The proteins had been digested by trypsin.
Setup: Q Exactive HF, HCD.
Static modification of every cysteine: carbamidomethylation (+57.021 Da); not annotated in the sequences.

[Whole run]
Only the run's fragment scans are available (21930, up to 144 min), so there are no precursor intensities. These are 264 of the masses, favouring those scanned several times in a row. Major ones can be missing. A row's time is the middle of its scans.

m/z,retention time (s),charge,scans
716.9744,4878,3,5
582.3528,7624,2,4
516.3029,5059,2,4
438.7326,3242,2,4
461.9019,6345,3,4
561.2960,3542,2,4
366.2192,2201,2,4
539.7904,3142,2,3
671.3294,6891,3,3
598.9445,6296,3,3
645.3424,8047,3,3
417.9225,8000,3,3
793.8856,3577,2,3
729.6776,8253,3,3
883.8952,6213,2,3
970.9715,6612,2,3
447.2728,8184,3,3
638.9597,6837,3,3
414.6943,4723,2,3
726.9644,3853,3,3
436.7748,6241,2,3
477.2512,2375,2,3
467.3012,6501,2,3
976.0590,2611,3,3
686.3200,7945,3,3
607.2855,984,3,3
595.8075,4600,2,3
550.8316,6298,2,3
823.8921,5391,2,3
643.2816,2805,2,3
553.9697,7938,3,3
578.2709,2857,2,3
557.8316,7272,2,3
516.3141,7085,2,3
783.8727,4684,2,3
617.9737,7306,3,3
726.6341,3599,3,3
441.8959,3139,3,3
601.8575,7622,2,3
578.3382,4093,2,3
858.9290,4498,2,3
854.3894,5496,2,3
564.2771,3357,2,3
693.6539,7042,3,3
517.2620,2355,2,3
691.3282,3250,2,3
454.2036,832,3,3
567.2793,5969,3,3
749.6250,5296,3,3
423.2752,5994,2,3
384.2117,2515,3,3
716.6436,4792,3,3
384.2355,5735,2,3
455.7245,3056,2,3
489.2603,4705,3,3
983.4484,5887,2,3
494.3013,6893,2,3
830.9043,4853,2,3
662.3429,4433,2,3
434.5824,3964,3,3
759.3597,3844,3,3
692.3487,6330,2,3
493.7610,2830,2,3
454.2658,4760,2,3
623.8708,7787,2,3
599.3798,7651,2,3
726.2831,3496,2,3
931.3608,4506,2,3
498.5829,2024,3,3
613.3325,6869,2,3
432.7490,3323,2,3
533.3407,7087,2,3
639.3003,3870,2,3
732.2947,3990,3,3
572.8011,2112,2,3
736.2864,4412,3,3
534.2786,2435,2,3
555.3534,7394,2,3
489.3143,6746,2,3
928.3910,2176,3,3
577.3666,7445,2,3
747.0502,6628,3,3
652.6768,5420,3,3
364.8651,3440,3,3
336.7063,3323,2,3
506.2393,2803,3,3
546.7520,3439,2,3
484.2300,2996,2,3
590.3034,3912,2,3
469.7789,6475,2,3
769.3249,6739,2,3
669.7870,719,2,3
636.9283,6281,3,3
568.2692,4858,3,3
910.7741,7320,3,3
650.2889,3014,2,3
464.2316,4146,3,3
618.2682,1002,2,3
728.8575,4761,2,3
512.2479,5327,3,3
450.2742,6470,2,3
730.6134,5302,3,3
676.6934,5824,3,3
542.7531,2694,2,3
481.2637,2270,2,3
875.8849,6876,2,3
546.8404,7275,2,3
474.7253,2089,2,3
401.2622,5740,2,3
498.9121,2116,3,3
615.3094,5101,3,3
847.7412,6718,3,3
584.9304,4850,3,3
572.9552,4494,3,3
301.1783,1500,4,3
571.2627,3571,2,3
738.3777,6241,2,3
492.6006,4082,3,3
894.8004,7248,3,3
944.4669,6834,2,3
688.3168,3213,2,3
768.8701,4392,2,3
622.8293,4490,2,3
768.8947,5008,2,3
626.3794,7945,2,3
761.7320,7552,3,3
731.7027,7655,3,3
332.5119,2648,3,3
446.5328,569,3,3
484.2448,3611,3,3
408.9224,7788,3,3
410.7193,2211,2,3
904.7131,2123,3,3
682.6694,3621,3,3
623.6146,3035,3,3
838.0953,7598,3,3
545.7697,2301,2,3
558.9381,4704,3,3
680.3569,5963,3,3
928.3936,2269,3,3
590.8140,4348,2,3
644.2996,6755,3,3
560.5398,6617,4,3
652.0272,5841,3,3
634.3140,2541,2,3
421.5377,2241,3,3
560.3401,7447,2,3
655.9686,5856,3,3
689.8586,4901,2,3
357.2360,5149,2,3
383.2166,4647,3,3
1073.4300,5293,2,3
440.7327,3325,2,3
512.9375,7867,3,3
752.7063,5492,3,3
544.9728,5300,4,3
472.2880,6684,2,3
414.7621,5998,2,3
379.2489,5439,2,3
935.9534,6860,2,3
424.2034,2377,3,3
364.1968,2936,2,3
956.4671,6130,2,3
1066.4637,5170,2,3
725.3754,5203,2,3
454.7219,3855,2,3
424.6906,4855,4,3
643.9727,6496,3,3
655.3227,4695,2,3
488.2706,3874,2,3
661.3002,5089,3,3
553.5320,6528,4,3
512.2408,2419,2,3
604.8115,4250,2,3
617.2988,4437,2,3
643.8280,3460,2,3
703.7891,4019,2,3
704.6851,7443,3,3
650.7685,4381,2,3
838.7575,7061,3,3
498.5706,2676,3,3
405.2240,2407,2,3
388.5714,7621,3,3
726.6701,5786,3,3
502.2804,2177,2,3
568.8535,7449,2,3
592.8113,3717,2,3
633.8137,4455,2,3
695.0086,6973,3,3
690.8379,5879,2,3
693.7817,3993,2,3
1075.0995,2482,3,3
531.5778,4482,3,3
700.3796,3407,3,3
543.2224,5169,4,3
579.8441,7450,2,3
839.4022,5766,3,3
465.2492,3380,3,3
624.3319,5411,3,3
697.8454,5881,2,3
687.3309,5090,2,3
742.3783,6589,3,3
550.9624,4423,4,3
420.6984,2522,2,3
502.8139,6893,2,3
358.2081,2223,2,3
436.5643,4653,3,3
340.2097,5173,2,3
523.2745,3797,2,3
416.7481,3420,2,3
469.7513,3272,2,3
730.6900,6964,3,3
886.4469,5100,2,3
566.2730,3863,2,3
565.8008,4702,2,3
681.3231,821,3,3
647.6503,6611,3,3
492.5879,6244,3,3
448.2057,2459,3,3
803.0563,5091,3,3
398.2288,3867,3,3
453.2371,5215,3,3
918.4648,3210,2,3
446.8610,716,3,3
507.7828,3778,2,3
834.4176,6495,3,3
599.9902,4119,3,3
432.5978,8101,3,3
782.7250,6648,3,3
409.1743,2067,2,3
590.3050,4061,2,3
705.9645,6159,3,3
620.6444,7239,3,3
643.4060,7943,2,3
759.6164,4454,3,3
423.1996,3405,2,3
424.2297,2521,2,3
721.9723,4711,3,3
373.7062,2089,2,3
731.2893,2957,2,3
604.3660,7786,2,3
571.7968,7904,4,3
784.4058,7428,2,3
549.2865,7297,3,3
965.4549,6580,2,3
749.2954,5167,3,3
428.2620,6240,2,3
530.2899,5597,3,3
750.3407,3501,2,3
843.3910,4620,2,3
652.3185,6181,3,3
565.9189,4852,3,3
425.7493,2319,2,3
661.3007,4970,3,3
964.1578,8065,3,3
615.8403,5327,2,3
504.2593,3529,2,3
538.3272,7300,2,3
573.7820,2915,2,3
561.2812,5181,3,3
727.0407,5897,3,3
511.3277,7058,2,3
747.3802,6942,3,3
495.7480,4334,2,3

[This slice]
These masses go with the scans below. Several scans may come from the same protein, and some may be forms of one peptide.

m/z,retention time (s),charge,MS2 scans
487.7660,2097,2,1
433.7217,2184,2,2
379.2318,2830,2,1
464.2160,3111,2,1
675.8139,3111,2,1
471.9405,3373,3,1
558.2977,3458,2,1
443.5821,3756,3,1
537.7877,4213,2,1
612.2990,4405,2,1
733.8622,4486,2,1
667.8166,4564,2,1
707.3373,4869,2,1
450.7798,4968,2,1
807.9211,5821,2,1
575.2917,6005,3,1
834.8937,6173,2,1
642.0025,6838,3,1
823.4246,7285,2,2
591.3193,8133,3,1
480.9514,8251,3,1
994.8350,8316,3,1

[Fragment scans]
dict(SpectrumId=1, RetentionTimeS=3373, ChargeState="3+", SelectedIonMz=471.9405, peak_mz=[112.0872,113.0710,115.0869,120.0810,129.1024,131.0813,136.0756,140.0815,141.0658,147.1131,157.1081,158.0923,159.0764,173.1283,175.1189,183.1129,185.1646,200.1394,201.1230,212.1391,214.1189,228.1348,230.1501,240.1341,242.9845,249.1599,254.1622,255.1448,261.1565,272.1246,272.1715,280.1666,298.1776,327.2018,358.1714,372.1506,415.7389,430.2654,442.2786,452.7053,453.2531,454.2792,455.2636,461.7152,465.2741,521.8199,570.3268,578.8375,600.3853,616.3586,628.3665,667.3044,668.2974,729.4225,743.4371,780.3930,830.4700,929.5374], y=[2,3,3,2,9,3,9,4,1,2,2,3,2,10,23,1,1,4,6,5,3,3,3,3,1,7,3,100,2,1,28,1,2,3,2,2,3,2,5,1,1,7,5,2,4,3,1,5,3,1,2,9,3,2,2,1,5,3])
Assignment: GTVNLVTEKPVTR
P(correct): 99%
Peak annotations:
ion	m/z
y1	175.1189
y5	600.3853
y6	729.4225
y7	830.4700
y7 2+	415.7389
y8	929.5374
y8 2+	465.2741
y9 2+	521.8199
y10 2+	578.8375
y11 2+	628.3665
b2	159.0764
y1-H2O	157.1081
y1-NH3	158.0923
y4-H2O	454.2792
y4-NH3	455.2636
y4-NH3 2+	228.1348
y10-NH3 2+	570.3268
b2-H2O	141.0658
b3-H2O	240.1341
a2	131.0813
a3	230.1501
int PVT-H2O	280.1666
int PVT	298.1776
int VNL	327.2018
Imm-R-NH3	112.0872

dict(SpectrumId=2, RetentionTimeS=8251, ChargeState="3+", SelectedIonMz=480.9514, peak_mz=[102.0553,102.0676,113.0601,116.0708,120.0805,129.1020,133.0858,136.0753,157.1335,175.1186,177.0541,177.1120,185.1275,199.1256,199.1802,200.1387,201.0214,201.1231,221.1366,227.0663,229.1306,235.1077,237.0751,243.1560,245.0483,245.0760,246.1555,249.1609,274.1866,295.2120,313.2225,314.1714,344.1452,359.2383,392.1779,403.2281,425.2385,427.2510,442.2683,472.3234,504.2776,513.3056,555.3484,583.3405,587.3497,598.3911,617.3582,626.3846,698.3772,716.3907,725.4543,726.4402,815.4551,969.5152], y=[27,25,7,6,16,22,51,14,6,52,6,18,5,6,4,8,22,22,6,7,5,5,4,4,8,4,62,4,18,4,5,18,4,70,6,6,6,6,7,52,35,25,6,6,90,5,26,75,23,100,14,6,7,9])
Assignment: AKLEALVEDLIAR
P(correct): 99%
Peak annotations:
ion	m/z
y1	175.1186
y2	246.1555
y3	359.2383
y4	472.3234
y5	587.3497
y6	716.3907
y7	815.4551
b2	200.1387
b3	313.2225
b4	442.2683
b5	513.3056
b6	626.3846
b7	725.4543
b9	969.5152
y2-NH3	229.1306
y6-H2O	698.3772
b3-H2O	295.2120
b4-NH3	425.2385
a6	598.3911
int AL-CO	157.1335
int AL	185.1275
int ED-H2O	227.0663
int ED	245.0760
int LEA	314.1714
int VED	344.1452
int LEAL	427.2510
Imm-E	102.0553

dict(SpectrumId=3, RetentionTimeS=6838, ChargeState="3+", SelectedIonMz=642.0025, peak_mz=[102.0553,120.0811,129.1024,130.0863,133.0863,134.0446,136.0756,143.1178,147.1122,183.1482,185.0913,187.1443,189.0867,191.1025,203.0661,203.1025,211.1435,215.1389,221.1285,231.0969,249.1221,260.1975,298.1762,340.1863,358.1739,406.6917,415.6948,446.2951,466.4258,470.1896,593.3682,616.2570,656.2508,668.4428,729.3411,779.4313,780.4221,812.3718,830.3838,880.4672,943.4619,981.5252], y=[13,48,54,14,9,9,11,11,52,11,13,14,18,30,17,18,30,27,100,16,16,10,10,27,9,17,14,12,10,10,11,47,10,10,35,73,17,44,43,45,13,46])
Assignment: KNDEEITLTTGEFSVLK
P(correct): 99%
Peak annotations:
ion	m/z
y1	147.1122
y2	260.1975
y4	446.2951
y5	593.3682
y7	779.4313
y8	880.4672
y9	981.5252
b3	358.1739
b5	616.2570
b6	729.3411
b7	830.3838
b7 2+	415.6948
b8	943.4619
y1-H2O	129.1024
y1-NH3	130.0863
y4-NH3 2+	215.1389
b4-NH3	470.1896
b7-H2O	812.3718
b7-H2O 2+	406.6917
int TT-H2O	185.0913
int TT	203.1025
Imm-E	102.0553
Imm-F	120.0811

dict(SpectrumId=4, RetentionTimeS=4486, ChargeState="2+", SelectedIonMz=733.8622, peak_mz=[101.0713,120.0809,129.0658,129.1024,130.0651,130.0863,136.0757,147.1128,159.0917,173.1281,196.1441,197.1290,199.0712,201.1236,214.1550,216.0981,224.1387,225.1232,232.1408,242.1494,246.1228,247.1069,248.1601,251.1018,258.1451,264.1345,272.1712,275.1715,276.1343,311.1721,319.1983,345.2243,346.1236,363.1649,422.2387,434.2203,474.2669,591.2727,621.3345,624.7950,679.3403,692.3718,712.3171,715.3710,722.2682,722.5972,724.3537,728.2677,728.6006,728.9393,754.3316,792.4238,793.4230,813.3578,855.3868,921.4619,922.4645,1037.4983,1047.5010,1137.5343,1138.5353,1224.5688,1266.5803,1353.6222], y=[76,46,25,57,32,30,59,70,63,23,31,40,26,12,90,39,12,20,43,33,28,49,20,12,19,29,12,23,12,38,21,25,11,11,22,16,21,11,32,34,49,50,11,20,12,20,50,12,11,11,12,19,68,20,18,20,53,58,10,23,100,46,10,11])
Assignment: ISQTDETAFEIGR
P(correct): 99%
Peak annotations:
ion	m/z
y2	232.1408
y3	345.2243
y4	474.2669
y5	621.3345
y6	692.3718
y7	793.4230
y8	922.4645
y9	1037.4983
y10	1138.5353
y12	1353.6222
b2	201.1236
y11-H2O 2+	624.7950
b3-H2O	311.1721
a2	173.1281
int TDE	346.1236
Imm-Q	101.0713
Imm-F	120.0809
Apparently also in the isolation window: QLSSEELEQFQK (2+), giving y1 147.1128, b2 242.1494, y2 275.1715, y3 422.2387, y5 679.3403, y6 792.4238, y7 921.4619, y9 1137.5343, y10 1224.5688

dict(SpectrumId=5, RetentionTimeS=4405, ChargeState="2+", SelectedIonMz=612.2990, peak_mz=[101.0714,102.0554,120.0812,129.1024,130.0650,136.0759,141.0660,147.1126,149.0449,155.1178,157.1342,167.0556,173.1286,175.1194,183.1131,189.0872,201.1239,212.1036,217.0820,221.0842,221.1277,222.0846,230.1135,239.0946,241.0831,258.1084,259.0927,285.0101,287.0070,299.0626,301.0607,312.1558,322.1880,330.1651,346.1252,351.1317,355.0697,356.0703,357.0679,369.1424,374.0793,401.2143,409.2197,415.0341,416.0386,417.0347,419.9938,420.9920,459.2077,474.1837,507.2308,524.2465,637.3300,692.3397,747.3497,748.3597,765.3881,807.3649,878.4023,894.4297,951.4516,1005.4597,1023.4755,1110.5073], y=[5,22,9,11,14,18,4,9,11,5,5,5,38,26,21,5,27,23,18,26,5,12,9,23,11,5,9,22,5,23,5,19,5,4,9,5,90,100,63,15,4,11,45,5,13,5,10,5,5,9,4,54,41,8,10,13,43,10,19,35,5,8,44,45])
Assignment: not identified

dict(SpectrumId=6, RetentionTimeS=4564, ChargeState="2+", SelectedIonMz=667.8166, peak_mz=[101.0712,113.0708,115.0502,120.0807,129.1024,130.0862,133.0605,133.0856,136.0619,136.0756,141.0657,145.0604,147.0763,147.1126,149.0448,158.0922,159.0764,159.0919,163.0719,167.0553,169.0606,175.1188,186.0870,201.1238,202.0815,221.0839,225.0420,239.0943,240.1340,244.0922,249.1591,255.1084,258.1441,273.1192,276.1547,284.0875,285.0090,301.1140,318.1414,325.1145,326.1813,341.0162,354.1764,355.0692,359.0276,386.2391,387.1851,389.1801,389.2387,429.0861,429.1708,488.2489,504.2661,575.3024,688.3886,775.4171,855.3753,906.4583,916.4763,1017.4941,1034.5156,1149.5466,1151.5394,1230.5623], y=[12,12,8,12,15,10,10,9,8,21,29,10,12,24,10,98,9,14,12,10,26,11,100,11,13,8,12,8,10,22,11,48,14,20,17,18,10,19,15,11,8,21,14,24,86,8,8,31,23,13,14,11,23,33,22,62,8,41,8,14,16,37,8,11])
Assignment: NADQMSLADIEK
P(correct): 99%
Peak annotations:
ion	m/z
y1	147.1126
y2	276.1547
y3	389.2387
y4	504.2661
y5	575.3024
y6	688.3886
y7	775.4171
y8	906.4583
y9	1034.5156
y10	1149.5466
b2	186.0870
b3	301.1140
b4	429.1708
y1-H2O	129.1024
y1-NH3	130.0862
y2-H2O	258.1441
y9-NH3	1017.4941
b2-NH3	169.0606
b3-NH3	284.0875
a2	158.0922
a3	273.1192
int SL	201.1238
int DQ	244.0922
int SLAD	387.1851
Imm-Q	101.0712

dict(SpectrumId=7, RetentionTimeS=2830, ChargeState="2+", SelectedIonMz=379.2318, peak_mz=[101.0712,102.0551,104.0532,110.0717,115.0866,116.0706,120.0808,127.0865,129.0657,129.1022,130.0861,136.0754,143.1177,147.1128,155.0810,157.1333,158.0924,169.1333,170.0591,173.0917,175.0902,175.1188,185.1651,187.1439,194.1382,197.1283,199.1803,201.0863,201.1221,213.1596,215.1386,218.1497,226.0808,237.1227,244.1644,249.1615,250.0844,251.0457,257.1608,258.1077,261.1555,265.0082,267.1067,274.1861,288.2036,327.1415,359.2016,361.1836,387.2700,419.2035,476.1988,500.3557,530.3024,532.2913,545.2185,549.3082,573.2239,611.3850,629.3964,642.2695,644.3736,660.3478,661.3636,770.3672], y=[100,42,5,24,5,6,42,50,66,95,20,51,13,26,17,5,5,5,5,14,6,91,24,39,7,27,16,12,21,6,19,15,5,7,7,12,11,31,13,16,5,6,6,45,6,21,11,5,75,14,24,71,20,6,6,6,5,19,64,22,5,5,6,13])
Assignment: AGEVLIR
P(correct): 65%
Peak annotations:
ion	m/z
y1	175.1188
y2	288.2036
y4	500.3557
y5	629.3964
b2	129.0657
b3	258.1077
y1-NH3	158.0924
y5-H2O	611.3850
a2	101.0712
Imm-E	102.0551

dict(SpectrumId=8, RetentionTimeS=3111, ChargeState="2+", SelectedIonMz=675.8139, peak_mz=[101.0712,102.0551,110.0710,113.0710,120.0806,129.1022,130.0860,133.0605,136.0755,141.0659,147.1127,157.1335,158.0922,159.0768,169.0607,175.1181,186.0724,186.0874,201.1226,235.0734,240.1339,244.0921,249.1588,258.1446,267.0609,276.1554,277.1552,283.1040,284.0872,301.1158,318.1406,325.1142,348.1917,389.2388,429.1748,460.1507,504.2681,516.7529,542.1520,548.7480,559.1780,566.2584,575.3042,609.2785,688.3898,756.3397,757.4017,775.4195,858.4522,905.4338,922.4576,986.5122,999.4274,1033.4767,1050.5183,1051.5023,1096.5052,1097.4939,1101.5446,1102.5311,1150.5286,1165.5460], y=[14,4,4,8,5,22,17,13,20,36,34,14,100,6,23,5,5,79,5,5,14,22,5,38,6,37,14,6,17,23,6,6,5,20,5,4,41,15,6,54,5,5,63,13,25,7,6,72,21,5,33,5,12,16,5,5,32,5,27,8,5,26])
Against scan 6, the neutral mass is about 15.99 Da heavier. Recurring here: scan 6's b4, y1, y2, y3, y4, y5, y6 and y7. Shifted by that mass: scan 6's y8 to 922.4576, y9 to 1050.5183, y10 to 1165.5460.
Assignment: NADQM[Oxidation]SLADIEK
P(correct): 99%
Peak annotations:
ion	m/z
y1	147.1127
y2	276.1554
y3	389.2388
y4	504.2681
y5	575.3042
y6	688.3898
y7	775.4195
y8	922.4576
y9	1050.5183
y10	1165.5460
b2	186.0874
b3	301.1158
b4	429.1748
y1-H2O	129.1022
y1-NH3	130.0860
y2-H2O	258.1446
y7-H2O	757.4017
y8-NH3	905.4338
y9-CH4SO	986.5122
y9-H2O 2+	516.7529
y10-CH4SO	1101.5446
b2-NH3	169.0607
b3-H2O	283.1040
b3-NH3	284.0872
b5-NH3	559.1780
a2	158.0922
int SL	201.1226
int M[Oxidation]S	235.0734
int DQ	244.0921
Imm-Q	101.0712
Imm-E	102.0551

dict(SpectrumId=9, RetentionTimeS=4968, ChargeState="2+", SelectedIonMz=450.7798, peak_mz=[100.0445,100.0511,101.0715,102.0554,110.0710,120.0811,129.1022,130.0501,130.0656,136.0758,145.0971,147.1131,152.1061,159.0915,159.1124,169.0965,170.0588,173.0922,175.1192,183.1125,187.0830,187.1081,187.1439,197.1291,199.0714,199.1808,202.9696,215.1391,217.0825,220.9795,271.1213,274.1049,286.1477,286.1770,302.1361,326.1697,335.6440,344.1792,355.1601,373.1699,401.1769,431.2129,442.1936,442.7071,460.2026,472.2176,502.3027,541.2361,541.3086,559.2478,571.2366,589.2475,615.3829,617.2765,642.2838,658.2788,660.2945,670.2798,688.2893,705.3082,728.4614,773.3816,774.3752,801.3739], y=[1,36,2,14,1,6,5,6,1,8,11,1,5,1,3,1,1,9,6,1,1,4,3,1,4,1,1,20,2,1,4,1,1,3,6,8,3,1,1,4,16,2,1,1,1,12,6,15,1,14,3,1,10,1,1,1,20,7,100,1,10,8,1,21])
Assignment: TALLEVVR
P(correct): 90%
Peak annotations:
ion	m/z
y1	175.1192
y4	502.3027
y5	615.3829
y6	728.4614
b2	173.0922
b3	286.1770
a2	145.0971
Imm-E	102.0554

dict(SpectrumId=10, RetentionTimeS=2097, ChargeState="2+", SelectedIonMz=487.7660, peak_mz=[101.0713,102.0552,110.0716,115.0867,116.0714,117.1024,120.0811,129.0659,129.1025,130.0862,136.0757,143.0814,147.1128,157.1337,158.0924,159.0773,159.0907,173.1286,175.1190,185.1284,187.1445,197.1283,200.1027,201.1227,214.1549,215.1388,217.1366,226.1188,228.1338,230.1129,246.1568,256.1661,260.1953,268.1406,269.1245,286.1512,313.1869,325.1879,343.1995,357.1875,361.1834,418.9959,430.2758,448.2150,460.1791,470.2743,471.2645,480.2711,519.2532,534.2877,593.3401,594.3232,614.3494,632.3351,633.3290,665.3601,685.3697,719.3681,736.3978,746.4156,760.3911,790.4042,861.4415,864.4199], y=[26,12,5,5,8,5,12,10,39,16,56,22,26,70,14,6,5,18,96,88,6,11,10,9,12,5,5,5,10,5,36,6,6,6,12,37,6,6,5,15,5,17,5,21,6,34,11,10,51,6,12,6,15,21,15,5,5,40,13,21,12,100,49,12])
Assignment: IAASLASGER
P(correct): 99%
Peak annotations:
ion	m/z
y1	175.1190
y3	361.1834
y4	448.2150
y5	519.2532
y6	632.3351
y7	719.3681
y8	790.4042
y9	861.4415
b2	185.1284
b3	256.1661
b4	343.1995
b7	614.3494
y1-NH3	158.0924
y2-H2O	286.1512
b4-H2O	325.1879
a2	157.1337
int AA-CO	115.0867
int AA	143.0814
int AS	159.0773
int SL-CO	173.1286
int SL	201.1227
int AAS	230.1129
Imm-E	102.0552

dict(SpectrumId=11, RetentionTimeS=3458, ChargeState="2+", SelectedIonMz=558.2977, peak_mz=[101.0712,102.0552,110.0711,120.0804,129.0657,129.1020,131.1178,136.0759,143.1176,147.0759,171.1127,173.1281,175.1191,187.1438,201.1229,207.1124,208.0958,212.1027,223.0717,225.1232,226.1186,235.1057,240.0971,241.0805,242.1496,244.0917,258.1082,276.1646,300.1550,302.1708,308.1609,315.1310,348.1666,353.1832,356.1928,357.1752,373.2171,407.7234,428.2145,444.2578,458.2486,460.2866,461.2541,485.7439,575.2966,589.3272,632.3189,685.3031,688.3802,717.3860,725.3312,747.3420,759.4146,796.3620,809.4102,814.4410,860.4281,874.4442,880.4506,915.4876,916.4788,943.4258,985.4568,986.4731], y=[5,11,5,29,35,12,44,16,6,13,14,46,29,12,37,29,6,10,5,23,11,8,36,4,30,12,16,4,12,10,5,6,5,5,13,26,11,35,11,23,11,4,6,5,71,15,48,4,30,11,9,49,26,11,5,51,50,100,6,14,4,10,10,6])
Assignment: LQDAIMAPTR
P(correct): 99%
Peak annotations:
ion	m/z
y1	175.1191
y2	276.1646
y3	373.2171
y4	444.2578
y5	575.2966
y6	688.3802
y7	759.4146
y8	874.4442
b2	242.1496
b3	357.1752
b4	428.2145
y3-NH3	356.1928
b2-NH3	225.1232
int DAI	300.1550
int QDA	315.1310
Imm-Q	101.0712

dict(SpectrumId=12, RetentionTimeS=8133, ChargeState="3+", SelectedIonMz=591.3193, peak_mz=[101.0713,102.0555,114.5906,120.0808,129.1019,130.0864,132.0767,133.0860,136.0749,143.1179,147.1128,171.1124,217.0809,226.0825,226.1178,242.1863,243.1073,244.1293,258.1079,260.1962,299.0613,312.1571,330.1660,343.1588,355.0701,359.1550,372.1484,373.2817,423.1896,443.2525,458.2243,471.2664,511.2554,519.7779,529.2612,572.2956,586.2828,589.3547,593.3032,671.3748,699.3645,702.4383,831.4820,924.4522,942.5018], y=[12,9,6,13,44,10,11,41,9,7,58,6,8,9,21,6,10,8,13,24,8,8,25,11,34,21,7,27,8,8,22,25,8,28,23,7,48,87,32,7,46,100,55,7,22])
Assignment: DKDVAGLNQELSELLK
P(correct): 99%
Peak annotations:
ion	m/z
y1	147.1128
y2	260.1962
y3	373.2817
y5	589.3547
y6	702.4383
y7	831.4820
b2	244.1293
b3	359.1550
b4	458.2243
b5	529.2612
b6	586.2828
b7	699.3645
y1-H2O	129.1019
y1-NH3	130.0864
y2-H2O	242.1863
y8-H2O 2+	471.2664
b2-H2O	226.1178
b5-H2O	511.2554
a7	671.3748
int VA-CO	143.1179
int VA	171.1124
int SE	217.0809
int NQ	243.1073
int QE	258.1079
int ELS-H2O	312.1571
int ELS	330.1660
int DVAG	343.1588
int NQE	372.1484
int LSEL	443.2525
Imm-Q	101.0713
Imm-E	102.0555

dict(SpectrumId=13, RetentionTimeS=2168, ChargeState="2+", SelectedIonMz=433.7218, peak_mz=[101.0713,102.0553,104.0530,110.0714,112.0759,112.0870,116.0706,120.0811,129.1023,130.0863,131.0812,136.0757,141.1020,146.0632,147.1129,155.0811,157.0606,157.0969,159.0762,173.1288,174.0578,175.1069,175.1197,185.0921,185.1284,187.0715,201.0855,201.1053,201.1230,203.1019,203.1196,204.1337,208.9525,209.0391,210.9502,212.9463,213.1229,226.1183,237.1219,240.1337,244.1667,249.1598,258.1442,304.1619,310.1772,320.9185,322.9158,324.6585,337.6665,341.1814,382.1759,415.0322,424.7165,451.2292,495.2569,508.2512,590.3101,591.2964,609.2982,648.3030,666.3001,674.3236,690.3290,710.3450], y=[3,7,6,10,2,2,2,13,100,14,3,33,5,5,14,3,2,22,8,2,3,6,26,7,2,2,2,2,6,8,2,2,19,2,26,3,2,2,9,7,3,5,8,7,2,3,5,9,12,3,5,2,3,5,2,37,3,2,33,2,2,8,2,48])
Assignment: GVTTGFER
P(correct): 99%
Peak annotations:
ion	m/z
y1	175.1197
y2	304.1619
y3	451.2292
y4	508.2512
y5	609.2982
y6	710.3450
b2	157.0969
b3	258.1442
b3-H2O	240.1337
b4-H2O	341.1814
a2	129.1023
precursor-H2O 2+	424.7165
int TG-CO	131.0812
int TG	159.0762
int VT-CO	173.1288
int TT-CO	175.1069
int TT-H2O	185.0921
int VT	201.1230
int TT	203.1019
Imm-E	102.0553
Imm-R-NH3	112.0870
Imm-F	120.0811

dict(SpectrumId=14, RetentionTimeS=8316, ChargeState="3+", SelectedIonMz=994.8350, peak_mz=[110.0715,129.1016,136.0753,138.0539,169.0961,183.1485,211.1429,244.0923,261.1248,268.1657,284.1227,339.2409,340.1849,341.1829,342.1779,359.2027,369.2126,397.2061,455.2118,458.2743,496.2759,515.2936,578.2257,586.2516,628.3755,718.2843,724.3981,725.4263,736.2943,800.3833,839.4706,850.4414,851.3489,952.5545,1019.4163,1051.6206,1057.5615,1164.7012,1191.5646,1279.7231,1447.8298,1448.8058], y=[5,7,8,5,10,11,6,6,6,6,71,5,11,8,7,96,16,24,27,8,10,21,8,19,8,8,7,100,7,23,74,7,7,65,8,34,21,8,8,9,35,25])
Assignment: ITPIEDMPYMADGTPADIVLNPLGVPSR
P(correct): 90%
Peak annotations:
ion	m/z
y3	359.2027
y4	458.2743
y5	515.2936
y6	628.3755
y7	725.4263
y8	839.4706
y9	952.5545
y10	1051.6206
y11	1164.7012
y12	1279.7231
y14	1447.8298
b7	800.3833
y3-NH3	342.1779
int PA	169.0961
int PI-CO	183.1485
int PI	211.1429
int ADG	244.0923
int PY	261.1248
int PLG	268.1657
int PAD	284.1227
int PIE	340.1849
int GVPS	341.1829
int PADI	397.2061
int PIED	455.2118
int PADIV	496.2759
int PYMAD	578.2257
int PIEDM	586.2516
Imm-Y	136.0753

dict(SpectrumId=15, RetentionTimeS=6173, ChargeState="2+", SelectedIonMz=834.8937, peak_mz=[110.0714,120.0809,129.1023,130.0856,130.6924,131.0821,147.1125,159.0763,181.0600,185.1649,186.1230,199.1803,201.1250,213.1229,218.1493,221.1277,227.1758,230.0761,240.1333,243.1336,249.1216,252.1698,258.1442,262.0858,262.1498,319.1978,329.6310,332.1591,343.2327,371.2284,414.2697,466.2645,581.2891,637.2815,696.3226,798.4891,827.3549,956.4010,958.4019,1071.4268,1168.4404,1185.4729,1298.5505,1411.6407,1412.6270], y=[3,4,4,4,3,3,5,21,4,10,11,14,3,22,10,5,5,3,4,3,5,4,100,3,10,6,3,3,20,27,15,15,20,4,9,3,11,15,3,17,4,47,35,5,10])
Assignment: TGVILNDEMDDFTAK
P(correct): 99%
Peak annotations:
ion	m/z
y1	147.1125
y2	218.1493
y3	319.1978
y4	466.2645
y5	581.2891
y6	696.3226
y7	827.3549
y8	956.4010
y9	1071.4268
y10	1185.4729
y11	1298.5505
y12	1411.6407
b2	159.0763
b3	258.1442
b4	371.2284
y1-H2O	129.1023
y1-NH3	130.0856
y2-NH3	201.1250
y10-NH3	1168.4404
b3-H2O	240.1333
a2	131.0821
a4	343.2327
int IL-CO	199.1803
int FT-CO	221.1277
int IL	227.1758
int ND	230.0761
int FT	249.1216
Imm-F	120.0809

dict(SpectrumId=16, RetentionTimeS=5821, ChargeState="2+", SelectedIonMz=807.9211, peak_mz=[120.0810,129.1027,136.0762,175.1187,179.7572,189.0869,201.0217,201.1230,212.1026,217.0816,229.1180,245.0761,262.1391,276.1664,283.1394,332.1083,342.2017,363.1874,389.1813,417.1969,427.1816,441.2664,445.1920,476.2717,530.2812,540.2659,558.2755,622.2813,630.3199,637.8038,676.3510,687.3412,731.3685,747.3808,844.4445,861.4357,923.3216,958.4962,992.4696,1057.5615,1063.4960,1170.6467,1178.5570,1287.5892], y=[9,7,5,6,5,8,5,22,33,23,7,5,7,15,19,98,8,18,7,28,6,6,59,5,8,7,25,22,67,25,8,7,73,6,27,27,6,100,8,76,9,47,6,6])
Assignment: SEDILVNITPQETR
P(correct): 99%
Peak annotations:
ion	m/z
y1	175.1187
y2	276.1664
y5	630.3199
y6	731.3685
y7	844.4445
y8	958.4962
y9	1057.5615
y10	1170.6467
b2	217.0816
b3	332.1083
b4	445.1920
b5	558.2755
b4-H2O	427.1816
b5-H2O	540.2659
a2	189.0869
a4	417.1969
a5	530.2812
int DI-CO	201.1230
int DI	229.1180
int ED	245.0761
int DIL	342.2017

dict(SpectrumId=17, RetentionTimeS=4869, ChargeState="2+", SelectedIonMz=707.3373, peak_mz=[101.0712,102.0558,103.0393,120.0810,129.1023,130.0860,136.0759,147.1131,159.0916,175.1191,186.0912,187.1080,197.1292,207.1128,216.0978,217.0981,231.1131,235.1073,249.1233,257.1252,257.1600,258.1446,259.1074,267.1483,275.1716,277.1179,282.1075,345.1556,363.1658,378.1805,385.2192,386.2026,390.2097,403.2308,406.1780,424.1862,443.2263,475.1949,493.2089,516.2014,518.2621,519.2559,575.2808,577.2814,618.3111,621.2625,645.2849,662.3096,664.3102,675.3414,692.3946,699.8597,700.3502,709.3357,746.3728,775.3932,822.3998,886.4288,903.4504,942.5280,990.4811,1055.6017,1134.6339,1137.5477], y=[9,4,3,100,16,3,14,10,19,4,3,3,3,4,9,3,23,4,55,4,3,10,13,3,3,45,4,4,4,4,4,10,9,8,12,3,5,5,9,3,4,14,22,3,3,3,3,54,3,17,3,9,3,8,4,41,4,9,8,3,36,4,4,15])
Assignment: EFFSQLSGDQQK
P(correct): 99%
Peak annotations:
ion	m/z
y1	147.1131
y2	275.1716
y3	403.2308
y4	518.2621
y5	575.2808
y6	662.3096
y7	775.3932
y8	903.4504
y9	990.4811
y10	1137.5477
b2	277.1179
b3	424.1862
y1-H2O	129.1023
y1-NH3	130.0860
y2-H2O	257.1600
y2-NH3	258.1446
y3-H2O	385.2192
y3-NH3	386.2026
y6-NH3	645.2849
y8-NH3	886.4288
y8-H2O 2+	443.2263
b2-H2O	259.1074
b3-H2O	406.1780
b4-H2O	493.2089
b5-H2O	621.2625
a1	102.0558
a2	249.1233
int FS-CO	207.1128
int SQ	216.0978
int FS-H2O	217.0981
int FS	235.1073
int QQ	257.1252
int FSQ-H2O	345.1556
int FSQ	363.1658
Imm-Q	101.0712
Imm-F	120.0810

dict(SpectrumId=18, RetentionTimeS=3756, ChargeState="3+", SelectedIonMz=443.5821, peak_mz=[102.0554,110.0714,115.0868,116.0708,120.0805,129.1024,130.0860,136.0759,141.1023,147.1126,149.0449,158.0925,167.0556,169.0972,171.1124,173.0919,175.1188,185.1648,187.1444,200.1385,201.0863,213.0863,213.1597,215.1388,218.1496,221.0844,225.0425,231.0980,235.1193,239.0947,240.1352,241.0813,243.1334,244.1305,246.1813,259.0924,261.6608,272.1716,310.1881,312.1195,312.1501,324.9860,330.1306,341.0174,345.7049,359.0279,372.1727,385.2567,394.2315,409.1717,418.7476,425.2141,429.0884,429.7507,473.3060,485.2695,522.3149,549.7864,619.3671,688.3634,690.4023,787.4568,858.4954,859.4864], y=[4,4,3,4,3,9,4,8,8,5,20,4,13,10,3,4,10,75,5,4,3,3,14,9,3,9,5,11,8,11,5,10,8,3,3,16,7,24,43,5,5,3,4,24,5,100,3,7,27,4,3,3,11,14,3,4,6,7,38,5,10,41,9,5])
Assignment: VIEEAPAPHIPR
P(correct): 99%
Peak annotations:
ion	m/z
y1	175.1188
y2	272.1716
y3	385.2567
y4	522.3149
y4 2+	261.6608
y5	619.3671
y5 2+	310.1881
y6	690.4023
y6 2+	345.7049
y7	787.4568
y7 2+	394.2315
y8	858.4954
y8 2+	429.7507
b2	213.1597
y1-NH3	158.0925
y9-H2O 2+	485.2695
y10-H2O 2+	549.7864
a2	185.1648
int AP-CO	141.1023
int AP	169.0972
int EA-CO	173.0919
int EA	201.0863
int IE-CO	215.1388
int EE-CO	231.0980
int PH	235.1193
int APA	240.1352
int EE-H2O	241.0813
int IE	243.1334
int EE	259.0924
int EEA-H2O	312.1195
int EEA	330.1306
Imm-E	102.0554
Imm-H	110.0714

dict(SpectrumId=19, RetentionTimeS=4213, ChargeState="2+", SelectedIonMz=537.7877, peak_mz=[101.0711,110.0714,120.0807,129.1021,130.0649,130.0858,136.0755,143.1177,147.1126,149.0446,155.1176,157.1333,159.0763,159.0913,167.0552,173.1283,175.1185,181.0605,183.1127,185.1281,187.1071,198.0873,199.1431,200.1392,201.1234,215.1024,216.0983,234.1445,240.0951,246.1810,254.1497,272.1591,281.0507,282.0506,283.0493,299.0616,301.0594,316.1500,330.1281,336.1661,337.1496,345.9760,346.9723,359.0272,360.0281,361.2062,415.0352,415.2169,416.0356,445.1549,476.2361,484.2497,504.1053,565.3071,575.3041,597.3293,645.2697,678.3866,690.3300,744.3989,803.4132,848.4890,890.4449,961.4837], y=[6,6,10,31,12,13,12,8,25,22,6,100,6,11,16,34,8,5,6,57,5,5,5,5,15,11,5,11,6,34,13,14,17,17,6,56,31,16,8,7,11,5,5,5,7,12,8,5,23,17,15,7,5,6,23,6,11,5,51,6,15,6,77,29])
Assignment: LASLDVDDVK
P(correct): 99%
Peak annotations:
ion	m/z
y1	147.1126
y2	246.1810
y3	361.2062
y4	476.2361
y5	575.3041
y6	690.3300
y7	803.4132
y8	890.4449
y9	961.4837
b2	185.1281
b3	272.1591
y1-H2O	129.1021
y1-NH3	130.0858
b3-H2O	254.1497
a2	157.1333
int AS	159.0763
int SL-CO	173.1283
int SL-H2O	183.1127
int DV-CO	187.1071
int SL	201.1234
int DV	215.1024
int SLD	316.1500
int DVD	330.1281
int SLDV	415.2169
int DVDD	445.1549

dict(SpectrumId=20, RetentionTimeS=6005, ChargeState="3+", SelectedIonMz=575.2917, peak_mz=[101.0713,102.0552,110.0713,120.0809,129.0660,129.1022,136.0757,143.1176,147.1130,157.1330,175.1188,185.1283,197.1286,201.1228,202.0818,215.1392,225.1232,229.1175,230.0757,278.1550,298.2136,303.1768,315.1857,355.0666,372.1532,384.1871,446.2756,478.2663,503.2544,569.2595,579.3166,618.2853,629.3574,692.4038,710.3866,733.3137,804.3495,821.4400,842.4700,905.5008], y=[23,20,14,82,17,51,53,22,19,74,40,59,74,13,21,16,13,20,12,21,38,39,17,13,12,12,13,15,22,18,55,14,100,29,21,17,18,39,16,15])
Assignment: MKDEGTAAVEITSIMK
P(correct): 99%
Peak annotations:
ion	m/z
y1	147.1130
y2	278.1550
y4	478.2663
y5	579.3166
y6	692.4038
y7	821.4400
b7	733.3137
b8	804.3495
y1-H2O	129.1022
Imm-E	102.0552

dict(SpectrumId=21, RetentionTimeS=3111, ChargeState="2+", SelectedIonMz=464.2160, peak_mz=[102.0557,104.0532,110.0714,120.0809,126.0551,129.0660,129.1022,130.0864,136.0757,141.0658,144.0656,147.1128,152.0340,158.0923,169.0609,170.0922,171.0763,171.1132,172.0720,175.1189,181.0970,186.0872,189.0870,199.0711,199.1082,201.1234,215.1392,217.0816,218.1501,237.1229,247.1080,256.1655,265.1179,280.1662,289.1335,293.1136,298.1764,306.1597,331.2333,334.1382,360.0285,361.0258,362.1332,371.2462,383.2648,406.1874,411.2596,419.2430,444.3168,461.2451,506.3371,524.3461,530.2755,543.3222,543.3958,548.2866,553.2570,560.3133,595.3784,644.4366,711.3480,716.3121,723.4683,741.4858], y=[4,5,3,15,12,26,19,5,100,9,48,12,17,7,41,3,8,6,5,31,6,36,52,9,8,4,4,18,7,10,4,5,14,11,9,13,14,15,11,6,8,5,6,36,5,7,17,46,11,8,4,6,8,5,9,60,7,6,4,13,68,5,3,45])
Assignment: DTYEIMR
P(correct): 99%
Peak annotations:
ion	m/z
y1	175.1189
y2	306.1597
y3	419.2430
y4	548.2866
y5	711.3480
b2	217.0816
y1-NH3	158.0923
y2-NH3	289.1335
y4-H2O	530.2755
b2-H2O	199.0711
b3-H2O	362.1332
a2	189.0870
int TY-CO	237.1229
int TY-H2O	247.1080
int TY	265.1179
int YE	293.1136
Imm-E	102.0557
Imm-M	104.0532
Imm-Y	136.0757
Apparently also in the isolation window: GQPTVILAK (2+), giving y1 147.1128, b2 186.0872, y2 218.1501, y3 331.2333, y4 444.3168, y6 644.4366, y7 741.4858

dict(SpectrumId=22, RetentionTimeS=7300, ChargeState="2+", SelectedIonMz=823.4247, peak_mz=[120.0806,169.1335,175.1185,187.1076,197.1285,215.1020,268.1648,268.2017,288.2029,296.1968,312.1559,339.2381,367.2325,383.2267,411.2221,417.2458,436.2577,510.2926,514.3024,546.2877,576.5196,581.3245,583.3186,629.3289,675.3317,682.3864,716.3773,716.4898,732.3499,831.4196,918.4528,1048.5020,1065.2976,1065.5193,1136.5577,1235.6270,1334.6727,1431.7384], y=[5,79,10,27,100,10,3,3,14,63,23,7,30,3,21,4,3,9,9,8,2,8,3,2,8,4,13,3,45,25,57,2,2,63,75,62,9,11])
Assignment: DVPVVAFSVGEEELR
P(correct): 99%
Peak annotations:
ion	m/z
y1	175.1185
y2	288.2029
y3	417.2458
y4	546.2877
y5	675.3317
y6	732.3499
y7	831.4196
y8	918.4528
y9	1065.5193
y10	1136.5577
y11	1235.6270
y13	1431.7384
y13 2+	716.3773
b2	215.1020
b3	312.1559
b4	411.2221
b5	510.2926
b6	581.3245
y9-NH3	1048.5020
a2	187.1076
a4	383.2267
int VP-CO	169.1335
int VP	197.1285
int VPV	296.1968
int PVVA	367.2325
int PVVAF	514.3024
Imm-F	120.0806

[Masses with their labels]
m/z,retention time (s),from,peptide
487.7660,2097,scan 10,IAASLASGER
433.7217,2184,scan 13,GVTTGFER
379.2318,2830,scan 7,AGEVLIR (uncertain)
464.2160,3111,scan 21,DTYEIMR
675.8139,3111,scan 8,NADQM[Oxidation]SLADIEK
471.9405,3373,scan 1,GTVNLVTEKPVTR
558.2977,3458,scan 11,LQDAIMAPTR
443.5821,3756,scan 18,VIEEAPAPHIPR
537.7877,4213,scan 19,LASLDVDDVK
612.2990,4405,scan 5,unknown
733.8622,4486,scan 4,ISQTDETAFEIGR
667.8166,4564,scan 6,NADQMSLADIEK
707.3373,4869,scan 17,EFFSQLSGDQQK
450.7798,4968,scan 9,TALLEVVR
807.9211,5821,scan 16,SEDILVNITPQETR
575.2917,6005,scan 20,MKDEGTAAVEITSIMK
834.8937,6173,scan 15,TGVILNDEMDDFTAK
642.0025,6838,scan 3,KNDEEITLTTGEFSVLK
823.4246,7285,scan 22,DVPVVAFSVGEEELR
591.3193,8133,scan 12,DKDVAGLNQELSELLK
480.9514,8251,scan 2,AKLEALVEDLIAR
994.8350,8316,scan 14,ITPIEDMPYMADGTPADIVLNPLGVPSR